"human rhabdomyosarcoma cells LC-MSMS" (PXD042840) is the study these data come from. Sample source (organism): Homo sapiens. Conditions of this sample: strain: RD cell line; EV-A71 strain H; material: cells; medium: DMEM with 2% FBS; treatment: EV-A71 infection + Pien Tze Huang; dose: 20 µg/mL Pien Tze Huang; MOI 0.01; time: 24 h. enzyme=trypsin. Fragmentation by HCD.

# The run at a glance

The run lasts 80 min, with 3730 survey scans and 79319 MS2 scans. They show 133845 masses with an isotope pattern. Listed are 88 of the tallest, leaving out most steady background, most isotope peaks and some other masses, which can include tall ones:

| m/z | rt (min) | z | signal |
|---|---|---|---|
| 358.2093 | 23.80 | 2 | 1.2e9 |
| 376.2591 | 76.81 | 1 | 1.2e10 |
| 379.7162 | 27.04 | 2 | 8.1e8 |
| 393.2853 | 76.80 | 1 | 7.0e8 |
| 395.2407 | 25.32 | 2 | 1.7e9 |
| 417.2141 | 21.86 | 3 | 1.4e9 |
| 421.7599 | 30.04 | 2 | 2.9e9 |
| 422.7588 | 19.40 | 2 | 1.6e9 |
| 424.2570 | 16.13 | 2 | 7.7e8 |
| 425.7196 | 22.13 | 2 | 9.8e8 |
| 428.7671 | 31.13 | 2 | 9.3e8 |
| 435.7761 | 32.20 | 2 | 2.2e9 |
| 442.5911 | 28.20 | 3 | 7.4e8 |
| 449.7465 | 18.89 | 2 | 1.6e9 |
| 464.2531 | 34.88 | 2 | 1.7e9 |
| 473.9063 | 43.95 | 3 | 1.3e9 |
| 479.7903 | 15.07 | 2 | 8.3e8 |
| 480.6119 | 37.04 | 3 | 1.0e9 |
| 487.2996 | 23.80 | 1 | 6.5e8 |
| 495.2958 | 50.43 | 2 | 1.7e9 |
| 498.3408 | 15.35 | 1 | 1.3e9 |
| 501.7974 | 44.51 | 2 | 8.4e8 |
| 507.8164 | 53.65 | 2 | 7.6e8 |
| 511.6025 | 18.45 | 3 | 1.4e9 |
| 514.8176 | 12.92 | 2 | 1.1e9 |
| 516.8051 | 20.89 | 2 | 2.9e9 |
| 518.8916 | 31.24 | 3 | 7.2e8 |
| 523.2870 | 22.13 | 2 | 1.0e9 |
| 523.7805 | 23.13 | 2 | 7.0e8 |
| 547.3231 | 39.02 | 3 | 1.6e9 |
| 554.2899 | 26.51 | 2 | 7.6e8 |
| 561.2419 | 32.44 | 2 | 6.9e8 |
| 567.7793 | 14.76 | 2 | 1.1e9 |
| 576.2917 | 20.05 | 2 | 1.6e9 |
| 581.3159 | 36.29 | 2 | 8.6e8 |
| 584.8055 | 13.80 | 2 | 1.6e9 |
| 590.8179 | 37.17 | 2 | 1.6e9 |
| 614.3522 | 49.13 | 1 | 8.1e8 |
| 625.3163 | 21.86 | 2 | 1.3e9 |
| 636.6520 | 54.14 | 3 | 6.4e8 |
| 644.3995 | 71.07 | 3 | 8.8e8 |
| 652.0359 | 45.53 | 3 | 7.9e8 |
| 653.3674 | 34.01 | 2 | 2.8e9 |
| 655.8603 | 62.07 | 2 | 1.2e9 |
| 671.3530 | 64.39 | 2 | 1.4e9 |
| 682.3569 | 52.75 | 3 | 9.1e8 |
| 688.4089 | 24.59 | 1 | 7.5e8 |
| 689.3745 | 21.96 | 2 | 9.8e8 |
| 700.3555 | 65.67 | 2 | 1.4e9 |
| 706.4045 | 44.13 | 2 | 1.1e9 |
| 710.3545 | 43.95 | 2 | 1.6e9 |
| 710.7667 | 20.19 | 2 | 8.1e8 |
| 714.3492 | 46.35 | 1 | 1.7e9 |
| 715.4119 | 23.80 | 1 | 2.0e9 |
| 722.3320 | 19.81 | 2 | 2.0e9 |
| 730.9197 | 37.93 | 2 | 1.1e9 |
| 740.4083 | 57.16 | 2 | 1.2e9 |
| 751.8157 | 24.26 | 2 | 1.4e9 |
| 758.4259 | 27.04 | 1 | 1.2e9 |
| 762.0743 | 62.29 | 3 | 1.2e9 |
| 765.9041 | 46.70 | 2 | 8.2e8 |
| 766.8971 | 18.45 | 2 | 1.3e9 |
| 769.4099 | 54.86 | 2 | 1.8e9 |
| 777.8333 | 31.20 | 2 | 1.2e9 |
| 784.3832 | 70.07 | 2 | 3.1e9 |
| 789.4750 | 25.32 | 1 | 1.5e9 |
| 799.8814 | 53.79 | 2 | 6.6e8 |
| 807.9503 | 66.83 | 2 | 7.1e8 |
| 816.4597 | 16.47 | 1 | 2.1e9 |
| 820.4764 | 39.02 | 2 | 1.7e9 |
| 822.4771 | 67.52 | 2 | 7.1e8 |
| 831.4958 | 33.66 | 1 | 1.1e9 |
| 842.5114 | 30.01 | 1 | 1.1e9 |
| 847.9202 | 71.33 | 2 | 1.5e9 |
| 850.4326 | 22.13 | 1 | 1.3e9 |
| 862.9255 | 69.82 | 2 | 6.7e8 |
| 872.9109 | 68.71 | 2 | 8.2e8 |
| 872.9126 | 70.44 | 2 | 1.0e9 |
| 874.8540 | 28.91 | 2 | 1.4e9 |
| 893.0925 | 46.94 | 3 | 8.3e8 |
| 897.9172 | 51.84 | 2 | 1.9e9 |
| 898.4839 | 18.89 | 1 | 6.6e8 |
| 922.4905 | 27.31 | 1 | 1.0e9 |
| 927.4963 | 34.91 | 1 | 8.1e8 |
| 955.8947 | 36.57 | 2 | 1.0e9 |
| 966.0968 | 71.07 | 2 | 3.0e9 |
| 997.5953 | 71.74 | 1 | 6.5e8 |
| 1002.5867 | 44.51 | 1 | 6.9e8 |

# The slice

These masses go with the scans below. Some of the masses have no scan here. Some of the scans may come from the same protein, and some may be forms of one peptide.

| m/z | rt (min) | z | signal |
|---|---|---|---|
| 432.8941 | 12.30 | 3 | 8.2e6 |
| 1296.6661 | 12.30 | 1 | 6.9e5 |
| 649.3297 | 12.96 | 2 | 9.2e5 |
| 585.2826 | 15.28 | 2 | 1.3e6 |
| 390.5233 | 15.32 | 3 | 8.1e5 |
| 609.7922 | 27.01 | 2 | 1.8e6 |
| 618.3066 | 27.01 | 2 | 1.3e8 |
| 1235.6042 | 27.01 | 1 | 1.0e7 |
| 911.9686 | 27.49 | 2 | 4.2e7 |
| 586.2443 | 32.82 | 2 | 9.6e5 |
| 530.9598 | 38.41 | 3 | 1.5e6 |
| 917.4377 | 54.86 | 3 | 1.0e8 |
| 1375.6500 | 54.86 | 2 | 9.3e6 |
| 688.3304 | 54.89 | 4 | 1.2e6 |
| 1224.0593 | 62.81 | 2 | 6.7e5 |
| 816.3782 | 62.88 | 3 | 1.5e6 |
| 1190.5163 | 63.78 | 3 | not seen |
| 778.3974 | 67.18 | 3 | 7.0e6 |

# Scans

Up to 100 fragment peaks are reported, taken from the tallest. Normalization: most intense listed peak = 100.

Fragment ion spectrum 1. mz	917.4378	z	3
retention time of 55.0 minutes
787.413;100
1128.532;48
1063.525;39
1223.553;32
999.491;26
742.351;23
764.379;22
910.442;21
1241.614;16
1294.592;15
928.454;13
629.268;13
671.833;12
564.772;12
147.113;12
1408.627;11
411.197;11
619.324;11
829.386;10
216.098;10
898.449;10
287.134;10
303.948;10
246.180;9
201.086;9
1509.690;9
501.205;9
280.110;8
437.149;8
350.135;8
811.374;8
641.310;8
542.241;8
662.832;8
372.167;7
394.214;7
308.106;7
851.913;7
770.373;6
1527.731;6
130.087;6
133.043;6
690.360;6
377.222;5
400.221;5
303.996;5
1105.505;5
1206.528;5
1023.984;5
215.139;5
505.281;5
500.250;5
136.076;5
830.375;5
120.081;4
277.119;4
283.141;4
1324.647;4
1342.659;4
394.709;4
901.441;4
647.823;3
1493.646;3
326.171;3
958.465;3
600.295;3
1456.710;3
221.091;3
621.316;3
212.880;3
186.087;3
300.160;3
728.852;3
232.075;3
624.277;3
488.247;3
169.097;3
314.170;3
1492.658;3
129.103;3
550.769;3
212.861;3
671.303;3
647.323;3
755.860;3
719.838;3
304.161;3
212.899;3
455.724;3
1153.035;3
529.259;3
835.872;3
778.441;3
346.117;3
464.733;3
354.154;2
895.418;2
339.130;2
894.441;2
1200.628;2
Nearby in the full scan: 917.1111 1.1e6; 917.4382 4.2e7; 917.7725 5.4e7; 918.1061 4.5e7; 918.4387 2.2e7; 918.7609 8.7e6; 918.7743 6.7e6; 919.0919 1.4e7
Proposed peptides: {"AYHEQLSVAEITNAC[+57.0215]FEPANQMVK": "99%"}
Protein: Tubulin alpha-1B chain (TUBA1B, P68363) (or a close relative)
Peaks accounted for:
F immonium: 120.081
y1-H2O: 129.103
y1-NH3: 130.087
C(cam) immonium: 133.043
Y immonium: 136.076
y1: 147.113
internal PA: 169.097
internal NA: 186.087
internal AE: 201.086
internal IT: 215.139
internal TN: 216.098
internal AC[+57.0215]: 232.075
y2: 246.180
internal FE: 277.119
internal C[+57.0215]F-CO: 280.110
internal PAN: 283.141
internal TNA: 287.134
internal C[+57.0215]F: 308.106
internal AEI: 314.170
internal NAC[+57.0215]: 346.117
b3-H2O: 354.154
b3: 372.167
y3: 377.222
y7++: 394.214
internal ITNA: 400.221
internal PANQ: 411.197
internal C[+57.0215]FE: 437.149
b8-H2O++: 455.724
b8++: 464.733
b9++: 500.250
b4: 501.205
y4: 505.281
internal PANQM: 542.241
b10++: 564.772
y5: 619.324
b11++: 621.316
b5: 629.268
internal PANQMV: 641.310
b12-H2O++: 662.832
b12++: 671.833
y6: 690.360
b13++: 728.852
b6: 742.351
b14-NH3++: 755.860
b14++: 764.379
y7: 787.413
b7-H2O: 811.374
b7: 829.386
b15-NH3++: 835.872
y8-H2O: 898.449
b8-H2O: 910.442
b8: 928.454
b9: 999.491
y9: 1063.525
b10: 1128.532
y10-NH3: 1206.528
y10: 1223.553
b11: 1241.614
y11: 1294.592
b12-H2O: 1324.647
b12: 1342.659
y12: 1408.627
b13: 1456.710
y13-NH3: 1492.658
y13: 1509.690
b14: 1527.731

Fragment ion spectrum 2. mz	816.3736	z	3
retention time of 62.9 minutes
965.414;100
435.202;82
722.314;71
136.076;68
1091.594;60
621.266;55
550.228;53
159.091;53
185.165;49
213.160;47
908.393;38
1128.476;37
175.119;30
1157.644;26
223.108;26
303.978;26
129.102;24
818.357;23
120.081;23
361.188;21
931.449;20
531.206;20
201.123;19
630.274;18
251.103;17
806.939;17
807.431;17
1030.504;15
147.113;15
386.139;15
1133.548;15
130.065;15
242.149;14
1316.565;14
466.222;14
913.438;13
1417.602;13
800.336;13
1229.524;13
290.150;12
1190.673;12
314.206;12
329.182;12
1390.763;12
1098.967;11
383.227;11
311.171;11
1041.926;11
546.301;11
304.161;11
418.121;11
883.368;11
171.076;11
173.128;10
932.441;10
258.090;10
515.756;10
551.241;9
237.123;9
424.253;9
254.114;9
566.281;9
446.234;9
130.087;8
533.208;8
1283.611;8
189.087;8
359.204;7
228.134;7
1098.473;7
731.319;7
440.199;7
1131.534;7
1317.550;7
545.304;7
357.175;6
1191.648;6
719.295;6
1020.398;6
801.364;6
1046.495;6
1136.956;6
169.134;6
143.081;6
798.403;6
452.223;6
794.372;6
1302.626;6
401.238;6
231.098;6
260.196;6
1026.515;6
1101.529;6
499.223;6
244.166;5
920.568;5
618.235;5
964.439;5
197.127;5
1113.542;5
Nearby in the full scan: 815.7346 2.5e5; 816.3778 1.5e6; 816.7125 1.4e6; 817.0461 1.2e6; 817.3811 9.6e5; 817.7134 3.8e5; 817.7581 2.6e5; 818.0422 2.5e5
Proposed peptides: {"LVTSPC[+57.0215]C[+57.0215]IVTSTYGWTAN[+0.9840]MER": "99%"}
Protein: Heat shock protein HSP 90-alpha (HSP90AA1, P07900)
Peaks accounted for:
Y immonium: 136.076
W immonium: 159.091
internal TS-H2O: 171.076
internal VT-CO: 173.128
y1: 175.119
a2: 185.165
internal TS: 189.087
internal VT: 201.123
b2: 213.160
internal PC[+57.0215]: 258.090
y2: 304.161
b3: 314.206
b4-H2O: 383.227
b4: 401.238
internal PC[+57.0215]C[+57.0215]: 418.121
y3: 435.202
internal PC[+57.0215]C[+57.0215]I: 531.206
y4-NH3: 533.208
y4: 550.228
y5: 621.266
internal PC[+57.0215]C[+57.0215]IV: 630.274
y6: 722.314
internal PC[+57.0215]C[+57.0215]IVT: 731.319
b7-H2O: 800.336
b7: 818.357
y7: 908.393
y8: 965.414
b9: 1030.504
b10-H2O: 1113.542
y9: 1128.476
y10: 1229.524
y11: 1316.565
y12: 1417.602

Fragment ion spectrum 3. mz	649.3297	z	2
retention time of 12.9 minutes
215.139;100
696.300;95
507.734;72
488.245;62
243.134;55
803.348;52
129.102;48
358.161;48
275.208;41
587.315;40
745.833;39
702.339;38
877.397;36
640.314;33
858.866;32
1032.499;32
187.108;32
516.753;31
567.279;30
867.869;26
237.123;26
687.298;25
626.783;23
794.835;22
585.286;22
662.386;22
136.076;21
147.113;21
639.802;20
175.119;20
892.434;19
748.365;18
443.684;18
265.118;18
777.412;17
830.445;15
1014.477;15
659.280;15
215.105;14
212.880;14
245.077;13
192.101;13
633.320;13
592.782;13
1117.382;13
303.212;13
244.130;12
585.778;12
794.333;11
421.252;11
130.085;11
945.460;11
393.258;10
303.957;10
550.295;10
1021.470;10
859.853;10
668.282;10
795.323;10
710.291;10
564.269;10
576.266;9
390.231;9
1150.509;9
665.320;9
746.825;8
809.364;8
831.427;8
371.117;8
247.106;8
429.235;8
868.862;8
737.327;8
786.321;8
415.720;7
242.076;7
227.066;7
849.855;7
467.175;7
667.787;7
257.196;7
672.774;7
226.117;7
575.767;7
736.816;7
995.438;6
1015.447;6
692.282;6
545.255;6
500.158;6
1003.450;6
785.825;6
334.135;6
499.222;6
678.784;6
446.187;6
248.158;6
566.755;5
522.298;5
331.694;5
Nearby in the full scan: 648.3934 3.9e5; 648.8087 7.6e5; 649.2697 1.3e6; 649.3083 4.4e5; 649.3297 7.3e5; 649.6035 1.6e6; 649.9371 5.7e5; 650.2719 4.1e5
Proposed peptides: {"LGIHEDSQN[+0.9840]RK": "98%"}
Protein: Heat shock protein HSP 90-alpha (HSP90AA1, P07900)
Peaks accounted for:
y1-H2O: 129.102
y1-NH3: 130.085
y1: 147.113
y2: 303.212
a4: 393.258
b4: 421.252
y8-NH3++: 499.222
y8++: 507.734
a5: 522.298
b5: 550.295
y9++: 564.269
b10-H2O++: 567.279
b10++: 576.266
y10++: 592.782
y5: 633.320
p-H2O++: 640.314
b6: 665.320
y6: 748.365
y7: 877.397
b9: 995.438
y8: 1014.477

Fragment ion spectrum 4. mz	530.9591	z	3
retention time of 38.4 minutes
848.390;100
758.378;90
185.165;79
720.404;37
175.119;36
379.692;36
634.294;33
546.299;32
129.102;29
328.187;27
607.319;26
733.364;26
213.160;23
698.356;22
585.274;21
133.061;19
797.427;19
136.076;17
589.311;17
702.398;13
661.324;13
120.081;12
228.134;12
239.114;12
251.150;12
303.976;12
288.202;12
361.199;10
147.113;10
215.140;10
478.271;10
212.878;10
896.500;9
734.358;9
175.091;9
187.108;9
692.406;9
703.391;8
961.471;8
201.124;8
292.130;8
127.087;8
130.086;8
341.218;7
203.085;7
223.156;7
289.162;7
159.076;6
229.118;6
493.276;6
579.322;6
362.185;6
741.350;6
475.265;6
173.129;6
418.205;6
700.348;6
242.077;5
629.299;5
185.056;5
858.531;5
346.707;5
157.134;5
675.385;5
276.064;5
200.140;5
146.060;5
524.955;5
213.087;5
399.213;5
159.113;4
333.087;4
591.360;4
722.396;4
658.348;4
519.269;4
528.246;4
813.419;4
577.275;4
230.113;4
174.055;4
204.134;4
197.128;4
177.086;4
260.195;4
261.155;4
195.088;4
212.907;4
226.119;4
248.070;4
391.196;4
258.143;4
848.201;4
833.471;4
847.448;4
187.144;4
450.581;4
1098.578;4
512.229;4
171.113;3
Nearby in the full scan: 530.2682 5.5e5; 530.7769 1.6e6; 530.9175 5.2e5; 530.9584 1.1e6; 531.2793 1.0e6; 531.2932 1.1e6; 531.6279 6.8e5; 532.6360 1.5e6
Proposed peptides: {"ELHINLIPN[+0.9840]KQDR": "99%"}
Protein: Heat shock protein HSP 90-alpha (HSP90AA1, P07900)
Peaks accounted for:
y1: 175.119
a2: 215.140
internal INL: 341.218
b3-H2O: 362.185
y6++: 379.692
y3: 418.205
b4-H2O: 475.265
b4: 493.276
p-H2O+++: 524.955
y4: 546.299
a5: 579.322
b5-H2O: 589.311
b5: 607.319
y5: 661.324
a6: 692.406
b6-H2O: 702.398
b6: 720.404
y6-NH3: 741.350
y6: 758.378
y9: 1098.578

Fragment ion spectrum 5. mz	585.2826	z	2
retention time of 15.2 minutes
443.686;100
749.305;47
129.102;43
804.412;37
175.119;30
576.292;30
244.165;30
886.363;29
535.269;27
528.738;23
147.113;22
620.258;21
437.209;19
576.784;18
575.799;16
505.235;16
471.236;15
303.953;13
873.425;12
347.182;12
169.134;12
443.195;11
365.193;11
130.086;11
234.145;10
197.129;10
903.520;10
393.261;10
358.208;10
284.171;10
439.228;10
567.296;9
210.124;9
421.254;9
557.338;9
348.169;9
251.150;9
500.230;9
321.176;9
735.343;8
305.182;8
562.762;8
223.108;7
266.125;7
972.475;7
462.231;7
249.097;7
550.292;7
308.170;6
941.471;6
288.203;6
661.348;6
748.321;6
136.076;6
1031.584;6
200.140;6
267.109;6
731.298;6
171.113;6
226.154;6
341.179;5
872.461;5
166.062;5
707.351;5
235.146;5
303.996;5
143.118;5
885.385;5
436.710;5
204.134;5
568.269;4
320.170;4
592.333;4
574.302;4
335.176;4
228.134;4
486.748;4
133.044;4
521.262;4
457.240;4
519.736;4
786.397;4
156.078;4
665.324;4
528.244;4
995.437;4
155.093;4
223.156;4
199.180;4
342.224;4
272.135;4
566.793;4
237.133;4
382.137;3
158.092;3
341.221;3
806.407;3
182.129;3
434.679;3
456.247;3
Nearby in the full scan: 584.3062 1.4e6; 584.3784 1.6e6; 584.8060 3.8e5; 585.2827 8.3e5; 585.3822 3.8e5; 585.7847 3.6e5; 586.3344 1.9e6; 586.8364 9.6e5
Compared with scan 3, this peptide measures about 128.09 Da lighter. Recurring here: that scan's b4, b5, b6 and b9. Shifted by that mass: that scan's y2 to 175.119 (y1 here), y5 to 505.235 (y4 here), y6 to 620.258 (y5 here), y7 to 749.305 (y6 here), y8 to 886.363 (y7 here).
Proposed peptides: {"LGIHEDSQN[+0.9840]R": "85%", "LGIHEDSQ[+0.9840]NR": "15%"}
Too few site-determining ions to place the modification firmly.
Protein: Heat shock protein HSP 90-alpha (HSP90AA1, P07900)
Peaks accounted for (top candidate):
a2: 143.118
y1-NH3: 158.092
b2: 171.113
y1: 175.119
y2-H2O: 272.135
internal GIH: 308.170
internal HED: 382.137
a4: 393.261
b4: 421.254
y7-H2O++: 434.679
y7++: 443.686
y8++: 500.230
y4: 505.235
y9-H2O++: 519.736
y9++: 528.738
b5: 550.292
y5: 620.258
b6: 665.324
y6-H2O: 731.298
y6: 749.305
y7: 886.363
b9: 995.437

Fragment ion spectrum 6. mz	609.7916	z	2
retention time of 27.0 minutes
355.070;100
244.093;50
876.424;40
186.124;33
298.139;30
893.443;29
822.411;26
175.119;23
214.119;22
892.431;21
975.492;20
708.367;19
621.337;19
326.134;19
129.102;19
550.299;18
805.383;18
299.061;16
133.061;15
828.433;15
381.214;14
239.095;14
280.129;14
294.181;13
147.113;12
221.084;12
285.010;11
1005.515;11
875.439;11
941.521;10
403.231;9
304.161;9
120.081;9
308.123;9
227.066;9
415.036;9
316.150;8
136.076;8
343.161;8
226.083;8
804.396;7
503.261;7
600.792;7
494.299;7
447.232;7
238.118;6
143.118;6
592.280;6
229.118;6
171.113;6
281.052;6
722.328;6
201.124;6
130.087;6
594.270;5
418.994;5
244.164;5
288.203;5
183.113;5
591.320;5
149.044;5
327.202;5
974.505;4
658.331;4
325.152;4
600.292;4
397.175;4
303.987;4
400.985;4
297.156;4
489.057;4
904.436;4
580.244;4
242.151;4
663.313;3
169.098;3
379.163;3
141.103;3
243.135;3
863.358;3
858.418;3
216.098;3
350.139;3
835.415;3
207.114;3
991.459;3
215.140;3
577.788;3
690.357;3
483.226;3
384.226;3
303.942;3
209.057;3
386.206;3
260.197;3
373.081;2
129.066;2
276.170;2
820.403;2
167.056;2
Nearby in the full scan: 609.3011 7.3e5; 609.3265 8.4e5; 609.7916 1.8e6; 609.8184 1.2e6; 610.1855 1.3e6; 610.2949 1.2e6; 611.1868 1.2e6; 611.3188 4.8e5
Proposed peptides: not identified

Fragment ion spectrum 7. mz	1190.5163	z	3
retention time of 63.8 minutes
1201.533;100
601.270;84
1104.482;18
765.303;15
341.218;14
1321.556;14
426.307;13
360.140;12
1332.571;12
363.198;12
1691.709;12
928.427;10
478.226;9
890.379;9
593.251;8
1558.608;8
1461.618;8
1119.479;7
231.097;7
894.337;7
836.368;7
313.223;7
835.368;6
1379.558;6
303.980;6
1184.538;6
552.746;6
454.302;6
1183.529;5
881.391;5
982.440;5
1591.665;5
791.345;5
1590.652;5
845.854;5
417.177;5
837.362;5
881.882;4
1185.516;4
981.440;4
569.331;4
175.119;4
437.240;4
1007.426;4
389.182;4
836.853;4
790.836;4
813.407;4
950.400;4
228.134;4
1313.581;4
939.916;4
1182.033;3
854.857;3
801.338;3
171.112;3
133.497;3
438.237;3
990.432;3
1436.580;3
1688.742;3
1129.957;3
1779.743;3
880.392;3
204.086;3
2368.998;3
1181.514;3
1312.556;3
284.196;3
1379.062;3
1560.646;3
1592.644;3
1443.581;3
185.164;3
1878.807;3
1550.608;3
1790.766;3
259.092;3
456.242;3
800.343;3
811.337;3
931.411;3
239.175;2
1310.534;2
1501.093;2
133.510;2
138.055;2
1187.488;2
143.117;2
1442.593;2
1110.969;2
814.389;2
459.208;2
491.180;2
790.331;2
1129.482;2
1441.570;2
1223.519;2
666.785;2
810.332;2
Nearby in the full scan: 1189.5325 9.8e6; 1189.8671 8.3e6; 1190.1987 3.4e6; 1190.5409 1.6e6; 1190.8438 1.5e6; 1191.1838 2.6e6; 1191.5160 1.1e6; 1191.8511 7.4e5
Proposed peptides: {"LGLGIDEDDPTADDTSAAVTEEMPPLEGDDDTSR plus a sodium ion in place of a proton (+21.982 Da), site not determined": "90%"}
Protein: Heat shock protein HSP 90-alpha (HSP90AA1, P07900)
Peaks accounted for:
a2: 143.117
b2: 171.112
y1: 175.119
internal GLG: 228.134
internal TE: 231.097
internal EE: 259.092
b3: 284.196
a4: 313.223
b4: 341.218
internal TEE: 360.140
y3: 363.198
a5: 426.307
internal PPLE: 437.240
b5: 454.302
internal VTEE: 459.208
y4: 478.226
internal TEEM: 491.180
y10++: 552.746
b6: 569.331
y5: 593.251
y11++: 601.270
y12++: 666.785
y7: 765.303
b8: 813.407
y15-H2O++: 837.362
y8: 894.337
b9: 928.427
y17++: 931.411
y9: 1007.426
y10: 1104.482
y21++: 1129.482
y11-H2O: 1183.529
y11-H2O isotope: 1184.538
y11: 1201.533
y25-H2O++: 1312.556
y25++: 1321.556
y12: 1332.571
y26++: 1379.062
y26++ isotope: 1379.558
y27++: 1436.580
y13: 1461.618
y28++: 1501.093
y29++: 1558.608
y14: 1590.652
y14 isotope: 1591.665
y15: 1691.709
b18: 1779.743
y16: 1790.766
b19: 1878.807
b23: 2368.998

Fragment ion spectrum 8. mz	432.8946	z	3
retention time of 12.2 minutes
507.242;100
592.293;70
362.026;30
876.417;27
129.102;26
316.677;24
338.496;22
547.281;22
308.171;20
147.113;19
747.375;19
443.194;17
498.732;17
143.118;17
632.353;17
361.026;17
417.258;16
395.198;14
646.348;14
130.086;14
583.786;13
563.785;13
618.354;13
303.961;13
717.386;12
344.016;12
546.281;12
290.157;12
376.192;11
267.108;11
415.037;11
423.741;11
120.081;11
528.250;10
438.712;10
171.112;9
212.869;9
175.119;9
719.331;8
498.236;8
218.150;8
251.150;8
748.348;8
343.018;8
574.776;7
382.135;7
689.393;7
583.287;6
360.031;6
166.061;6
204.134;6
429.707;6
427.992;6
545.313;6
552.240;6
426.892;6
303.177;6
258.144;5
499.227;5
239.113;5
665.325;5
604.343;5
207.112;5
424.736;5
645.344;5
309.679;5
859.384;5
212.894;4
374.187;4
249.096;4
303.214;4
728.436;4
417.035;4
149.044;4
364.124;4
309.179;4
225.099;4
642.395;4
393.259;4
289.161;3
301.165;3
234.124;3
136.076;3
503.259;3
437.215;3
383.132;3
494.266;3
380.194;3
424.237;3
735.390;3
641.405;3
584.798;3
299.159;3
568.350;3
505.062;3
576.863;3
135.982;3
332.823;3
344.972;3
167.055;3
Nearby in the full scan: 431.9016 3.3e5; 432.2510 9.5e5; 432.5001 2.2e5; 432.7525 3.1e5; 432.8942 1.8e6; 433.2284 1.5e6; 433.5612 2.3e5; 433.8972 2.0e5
Compared with scan 3, the neutral mass is about 0.98 Da lighter. Recurring here: that scan's b6, y1 and y2. Moved by the same mass, divided by the ion's charge: that scan's y6 to 747.375, y7 to 876.417, y8++ to 507.242, y9++ to 563.785, y10++ to 592.293.
Proposed peptides: {"LGIHEDSQNRK": "99%"}
Protein: Heat shock protein HSP 90-alpha (HSP90AA1, P07900)
Peaks accounted for:
y1-H2O: 129.102
y1-NH3: 130.086
a2: 143.118
y1: 147.113
b2: 171.112
internal HE-CO: 239.113
internal HE-H2O: 249.096
internal IH: 251.150
internal HE: 267.108
y2: 303.214
internal GIH: 308.171
y5++: 316.677
y8+++: 338.496
internal HED-H2O: 364.124
y6++: 374.187
y9+++: 376.192
internal IHE: 380.194
internal HED: 382.135
y10+++: 395.198
y3: 417.258
p-H2O+++: 426.892
y7-H2O++: 429.707
internal GIHE: 437.215
y7++: 438.712
y8-H2O++: 498.236
y8-NH3++: 498.732
y8++: 507.242
y4: 545.313
y9++: 563.785
y10-H2O++: 583.287
y10-NH3++: 583.786
y10++: 592.293
y5: 632.353
b6: 665.325
y6: 747.375
y7-NH3: 859.384
y7: 876.417

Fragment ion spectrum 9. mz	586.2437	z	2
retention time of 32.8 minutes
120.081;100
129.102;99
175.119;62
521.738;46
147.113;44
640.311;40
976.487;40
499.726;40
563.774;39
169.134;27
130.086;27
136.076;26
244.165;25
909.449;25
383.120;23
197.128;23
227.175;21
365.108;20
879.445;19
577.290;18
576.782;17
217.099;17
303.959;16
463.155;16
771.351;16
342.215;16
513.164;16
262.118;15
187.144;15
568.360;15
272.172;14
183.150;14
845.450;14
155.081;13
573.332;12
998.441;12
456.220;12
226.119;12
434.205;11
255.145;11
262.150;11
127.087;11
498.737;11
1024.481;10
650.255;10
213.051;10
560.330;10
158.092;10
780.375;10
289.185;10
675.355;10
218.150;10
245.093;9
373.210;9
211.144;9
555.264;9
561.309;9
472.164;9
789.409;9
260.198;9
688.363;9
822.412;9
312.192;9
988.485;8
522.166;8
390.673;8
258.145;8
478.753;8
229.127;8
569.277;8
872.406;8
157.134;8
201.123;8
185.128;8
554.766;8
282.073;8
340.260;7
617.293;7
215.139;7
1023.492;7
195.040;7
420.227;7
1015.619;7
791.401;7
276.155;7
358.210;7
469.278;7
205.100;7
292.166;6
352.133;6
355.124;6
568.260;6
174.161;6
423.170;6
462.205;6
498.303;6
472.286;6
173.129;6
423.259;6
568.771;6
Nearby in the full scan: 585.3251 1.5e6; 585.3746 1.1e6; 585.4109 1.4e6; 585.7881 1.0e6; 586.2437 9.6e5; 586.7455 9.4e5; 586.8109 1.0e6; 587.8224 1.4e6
Proposed peptides: {"DN[-17.0265]STMGYMAAK": "75%", "something else": "25%"}
Protein: Heat shock protein HSP 90-alpha (HSP90AA1, P07900), if the peptide is right
Peaks accounted for:
y1-H2O: 129.102
y1-NH3: 130.086
Y immonium: 136.076
y1: 147.113
b2-H2O: 195.040
y2-NH3: 201.123
b2: 213.051
y2: 218.150
b3-H2O: 282.073
y3: 289.185
b4-H2O: 383.120
y4: 420.227
y6: 640.311
y7: 771.351
y8: 872.406

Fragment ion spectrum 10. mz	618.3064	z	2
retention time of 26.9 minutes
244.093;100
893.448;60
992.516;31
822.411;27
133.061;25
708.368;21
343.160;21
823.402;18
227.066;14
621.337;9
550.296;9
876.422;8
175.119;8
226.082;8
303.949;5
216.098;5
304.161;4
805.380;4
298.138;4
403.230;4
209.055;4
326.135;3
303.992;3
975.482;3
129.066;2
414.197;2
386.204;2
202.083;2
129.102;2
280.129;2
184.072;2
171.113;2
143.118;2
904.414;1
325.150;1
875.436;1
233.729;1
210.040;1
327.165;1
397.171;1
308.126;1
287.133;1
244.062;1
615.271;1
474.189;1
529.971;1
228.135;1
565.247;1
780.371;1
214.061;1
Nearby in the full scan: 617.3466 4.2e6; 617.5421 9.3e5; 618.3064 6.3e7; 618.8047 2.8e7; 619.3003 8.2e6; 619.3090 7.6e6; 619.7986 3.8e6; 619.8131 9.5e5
Proposed peptides: {"DQVANSAFVER": "99%"}
Protein: Heat shock protein HSP 90-alpha (HSP90AA1, P07900)
Peaks accounted for:
internal VA-CO: 143.118
internal VA: 171.113
y1: 175.119
internal NS-H2O: 184.072
internal NS: 202.083
a2: 216.098
b2-H2O: 226.082
b2-NH3: 227.066
internal QV: 228.135
b2: 244.093
y2-NH3: 287.133
y2: 304.161
b3-H2O: 325.150
b3-NH3: 326.135
b3: 343.160
y3-NH3: 386.204
b4-NH3: 397.171
y3: 403.230
b4: 414.197
y4: 550.296
b6: 615.271
y5: 621.337
y6: 708.368
y7-NH3: 805.380
y7: 822.411
y8-H2O: 875.436
y8-NH3: 876.422
y8: 893.448
y9-NH3: 975.482
y9: 992.516

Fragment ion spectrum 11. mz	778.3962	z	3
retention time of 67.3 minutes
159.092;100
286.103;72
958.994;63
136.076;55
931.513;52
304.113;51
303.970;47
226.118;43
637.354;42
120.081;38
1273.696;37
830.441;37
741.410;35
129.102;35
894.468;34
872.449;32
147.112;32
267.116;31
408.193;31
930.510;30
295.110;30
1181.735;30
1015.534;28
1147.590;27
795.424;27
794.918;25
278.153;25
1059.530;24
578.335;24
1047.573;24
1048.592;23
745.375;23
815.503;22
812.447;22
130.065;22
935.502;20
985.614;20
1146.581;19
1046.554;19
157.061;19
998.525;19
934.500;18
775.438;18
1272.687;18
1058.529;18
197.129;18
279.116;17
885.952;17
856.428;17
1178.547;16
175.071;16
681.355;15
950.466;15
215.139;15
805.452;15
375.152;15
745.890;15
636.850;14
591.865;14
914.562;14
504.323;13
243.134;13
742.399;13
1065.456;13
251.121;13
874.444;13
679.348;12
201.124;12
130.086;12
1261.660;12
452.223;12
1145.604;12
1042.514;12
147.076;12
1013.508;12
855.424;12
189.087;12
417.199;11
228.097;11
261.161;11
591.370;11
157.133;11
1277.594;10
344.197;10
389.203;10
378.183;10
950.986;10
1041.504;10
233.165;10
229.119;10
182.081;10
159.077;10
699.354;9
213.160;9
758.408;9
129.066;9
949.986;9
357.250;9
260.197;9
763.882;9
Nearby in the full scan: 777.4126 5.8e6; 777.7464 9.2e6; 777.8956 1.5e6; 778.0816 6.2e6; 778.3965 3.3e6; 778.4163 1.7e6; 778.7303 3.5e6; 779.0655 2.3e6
Proposed peptides: {"SSEIEQAVQSLDRN[+0.9840]GVDLLMK": "98%"}
Protein: Actin-related protein 2/3 complex subunit 5-like protein (ARPC5L, Q9BPX5)
Peaks accounted for:
y1-H2O: 129.102
y1-NH3: 130.086
a2: 147.076
y1: 147.112
b2-H2O: 157.061
b2: 175.071
y2: 278.153
b3-H2O: 286.103
b3: 304.113
a4: 389.203
b4: 417.199
y4: 504.323
y12++: 681.355
y7-NH3: 758.408
y7: 775.438
y14++: 794.918
y14++ isotope: 795.424
y15++: 830.441
y8-H2O: 872.449
y16-NH3++: 885.952
y16++: 894.468
y17-H2O++: 949.986
y17-NH3++: 950.466
y17++: 958.994
y18++: 1015.534
y9: 1046.554

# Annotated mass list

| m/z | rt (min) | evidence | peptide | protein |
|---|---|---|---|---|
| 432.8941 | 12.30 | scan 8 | LGIHEDSQNRK | HSP90AA1 |
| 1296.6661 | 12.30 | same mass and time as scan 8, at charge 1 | LGIHEDSQNRK | HSP90AA1 |
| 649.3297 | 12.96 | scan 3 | LGIHEDSQN[+0.9840]RK | HSP90AA1 |
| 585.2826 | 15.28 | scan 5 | LGIHEDSQN[+0.9840]R (site uncertain) | HSP90AA1 |
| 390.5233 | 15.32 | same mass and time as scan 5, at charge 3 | LGIHEDSQN[+0.9840]R (site uncertain) | HSP90AA1 |
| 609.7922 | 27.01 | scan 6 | no label | - |
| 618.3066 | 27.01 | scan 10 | DQVANSAFVER | HSP90AA1 |
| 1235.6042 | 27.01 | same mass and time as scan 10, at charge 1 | DQVANSAFVER | HSP90AA1 |
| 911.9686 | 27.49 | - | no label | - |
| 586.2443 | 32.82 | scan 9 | DN[-17.0265]STMGYMAAK (uncertain) | HSP90AA1, if the peptide is right |
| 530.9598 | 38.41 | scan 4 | ELHINLIPN[+0.9840]KQDR | HSP90AA1 |
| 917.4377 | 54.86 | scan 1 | AYHEQLSVAEITNAC[+57.0215]FEPANQMVK | TUBA1B (or a close relative) |
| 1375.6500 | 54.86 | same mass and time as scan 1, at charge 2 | AYHEQLSVAEITNAC[+57.0215]FEPANQMVK | TUBA1B (or a close relative) |
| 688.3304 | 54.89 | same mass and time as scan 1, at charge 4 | AYHEQLSVAEITNAC[+57.0215]FEPANQMVK | TUBA1B (or a close relative) |
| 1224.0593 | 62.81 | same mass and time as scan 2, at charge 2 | LVTSPC[+57.0215]C[+57.0215]IVTSTYGWTAN[+0.9840]MER | HSP90AA1 |
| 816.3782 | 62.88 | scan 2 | LVTSPC[+57.0215]C[+57.0215]IVTSTYGWTAN[+0.9840]MER | HSP90AA1 |
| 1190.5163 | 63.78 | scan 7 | LGLGIDEDDPTADDTSAAVTEEMPPLEGDDDTSR with a sodium ion in place of a proton (+21.982 Da); the site is not settled | HSP90AA1 |
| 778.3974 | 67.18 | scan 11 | SSEIEQAVQSLDRN[+0.9840]GVDLLMK | ARPC5L |

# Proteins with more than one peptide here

- Scans 2, 3, 4, 5, 7, 8 and 10: 6 peptides of Heat shock protein HSP 90-alpha (HSP90AA1, P07900). These scans cover residues 75-87, 447-457, 500-510, 592-612 and 694-727 of its 732 residues. Scan 9 may belong here too.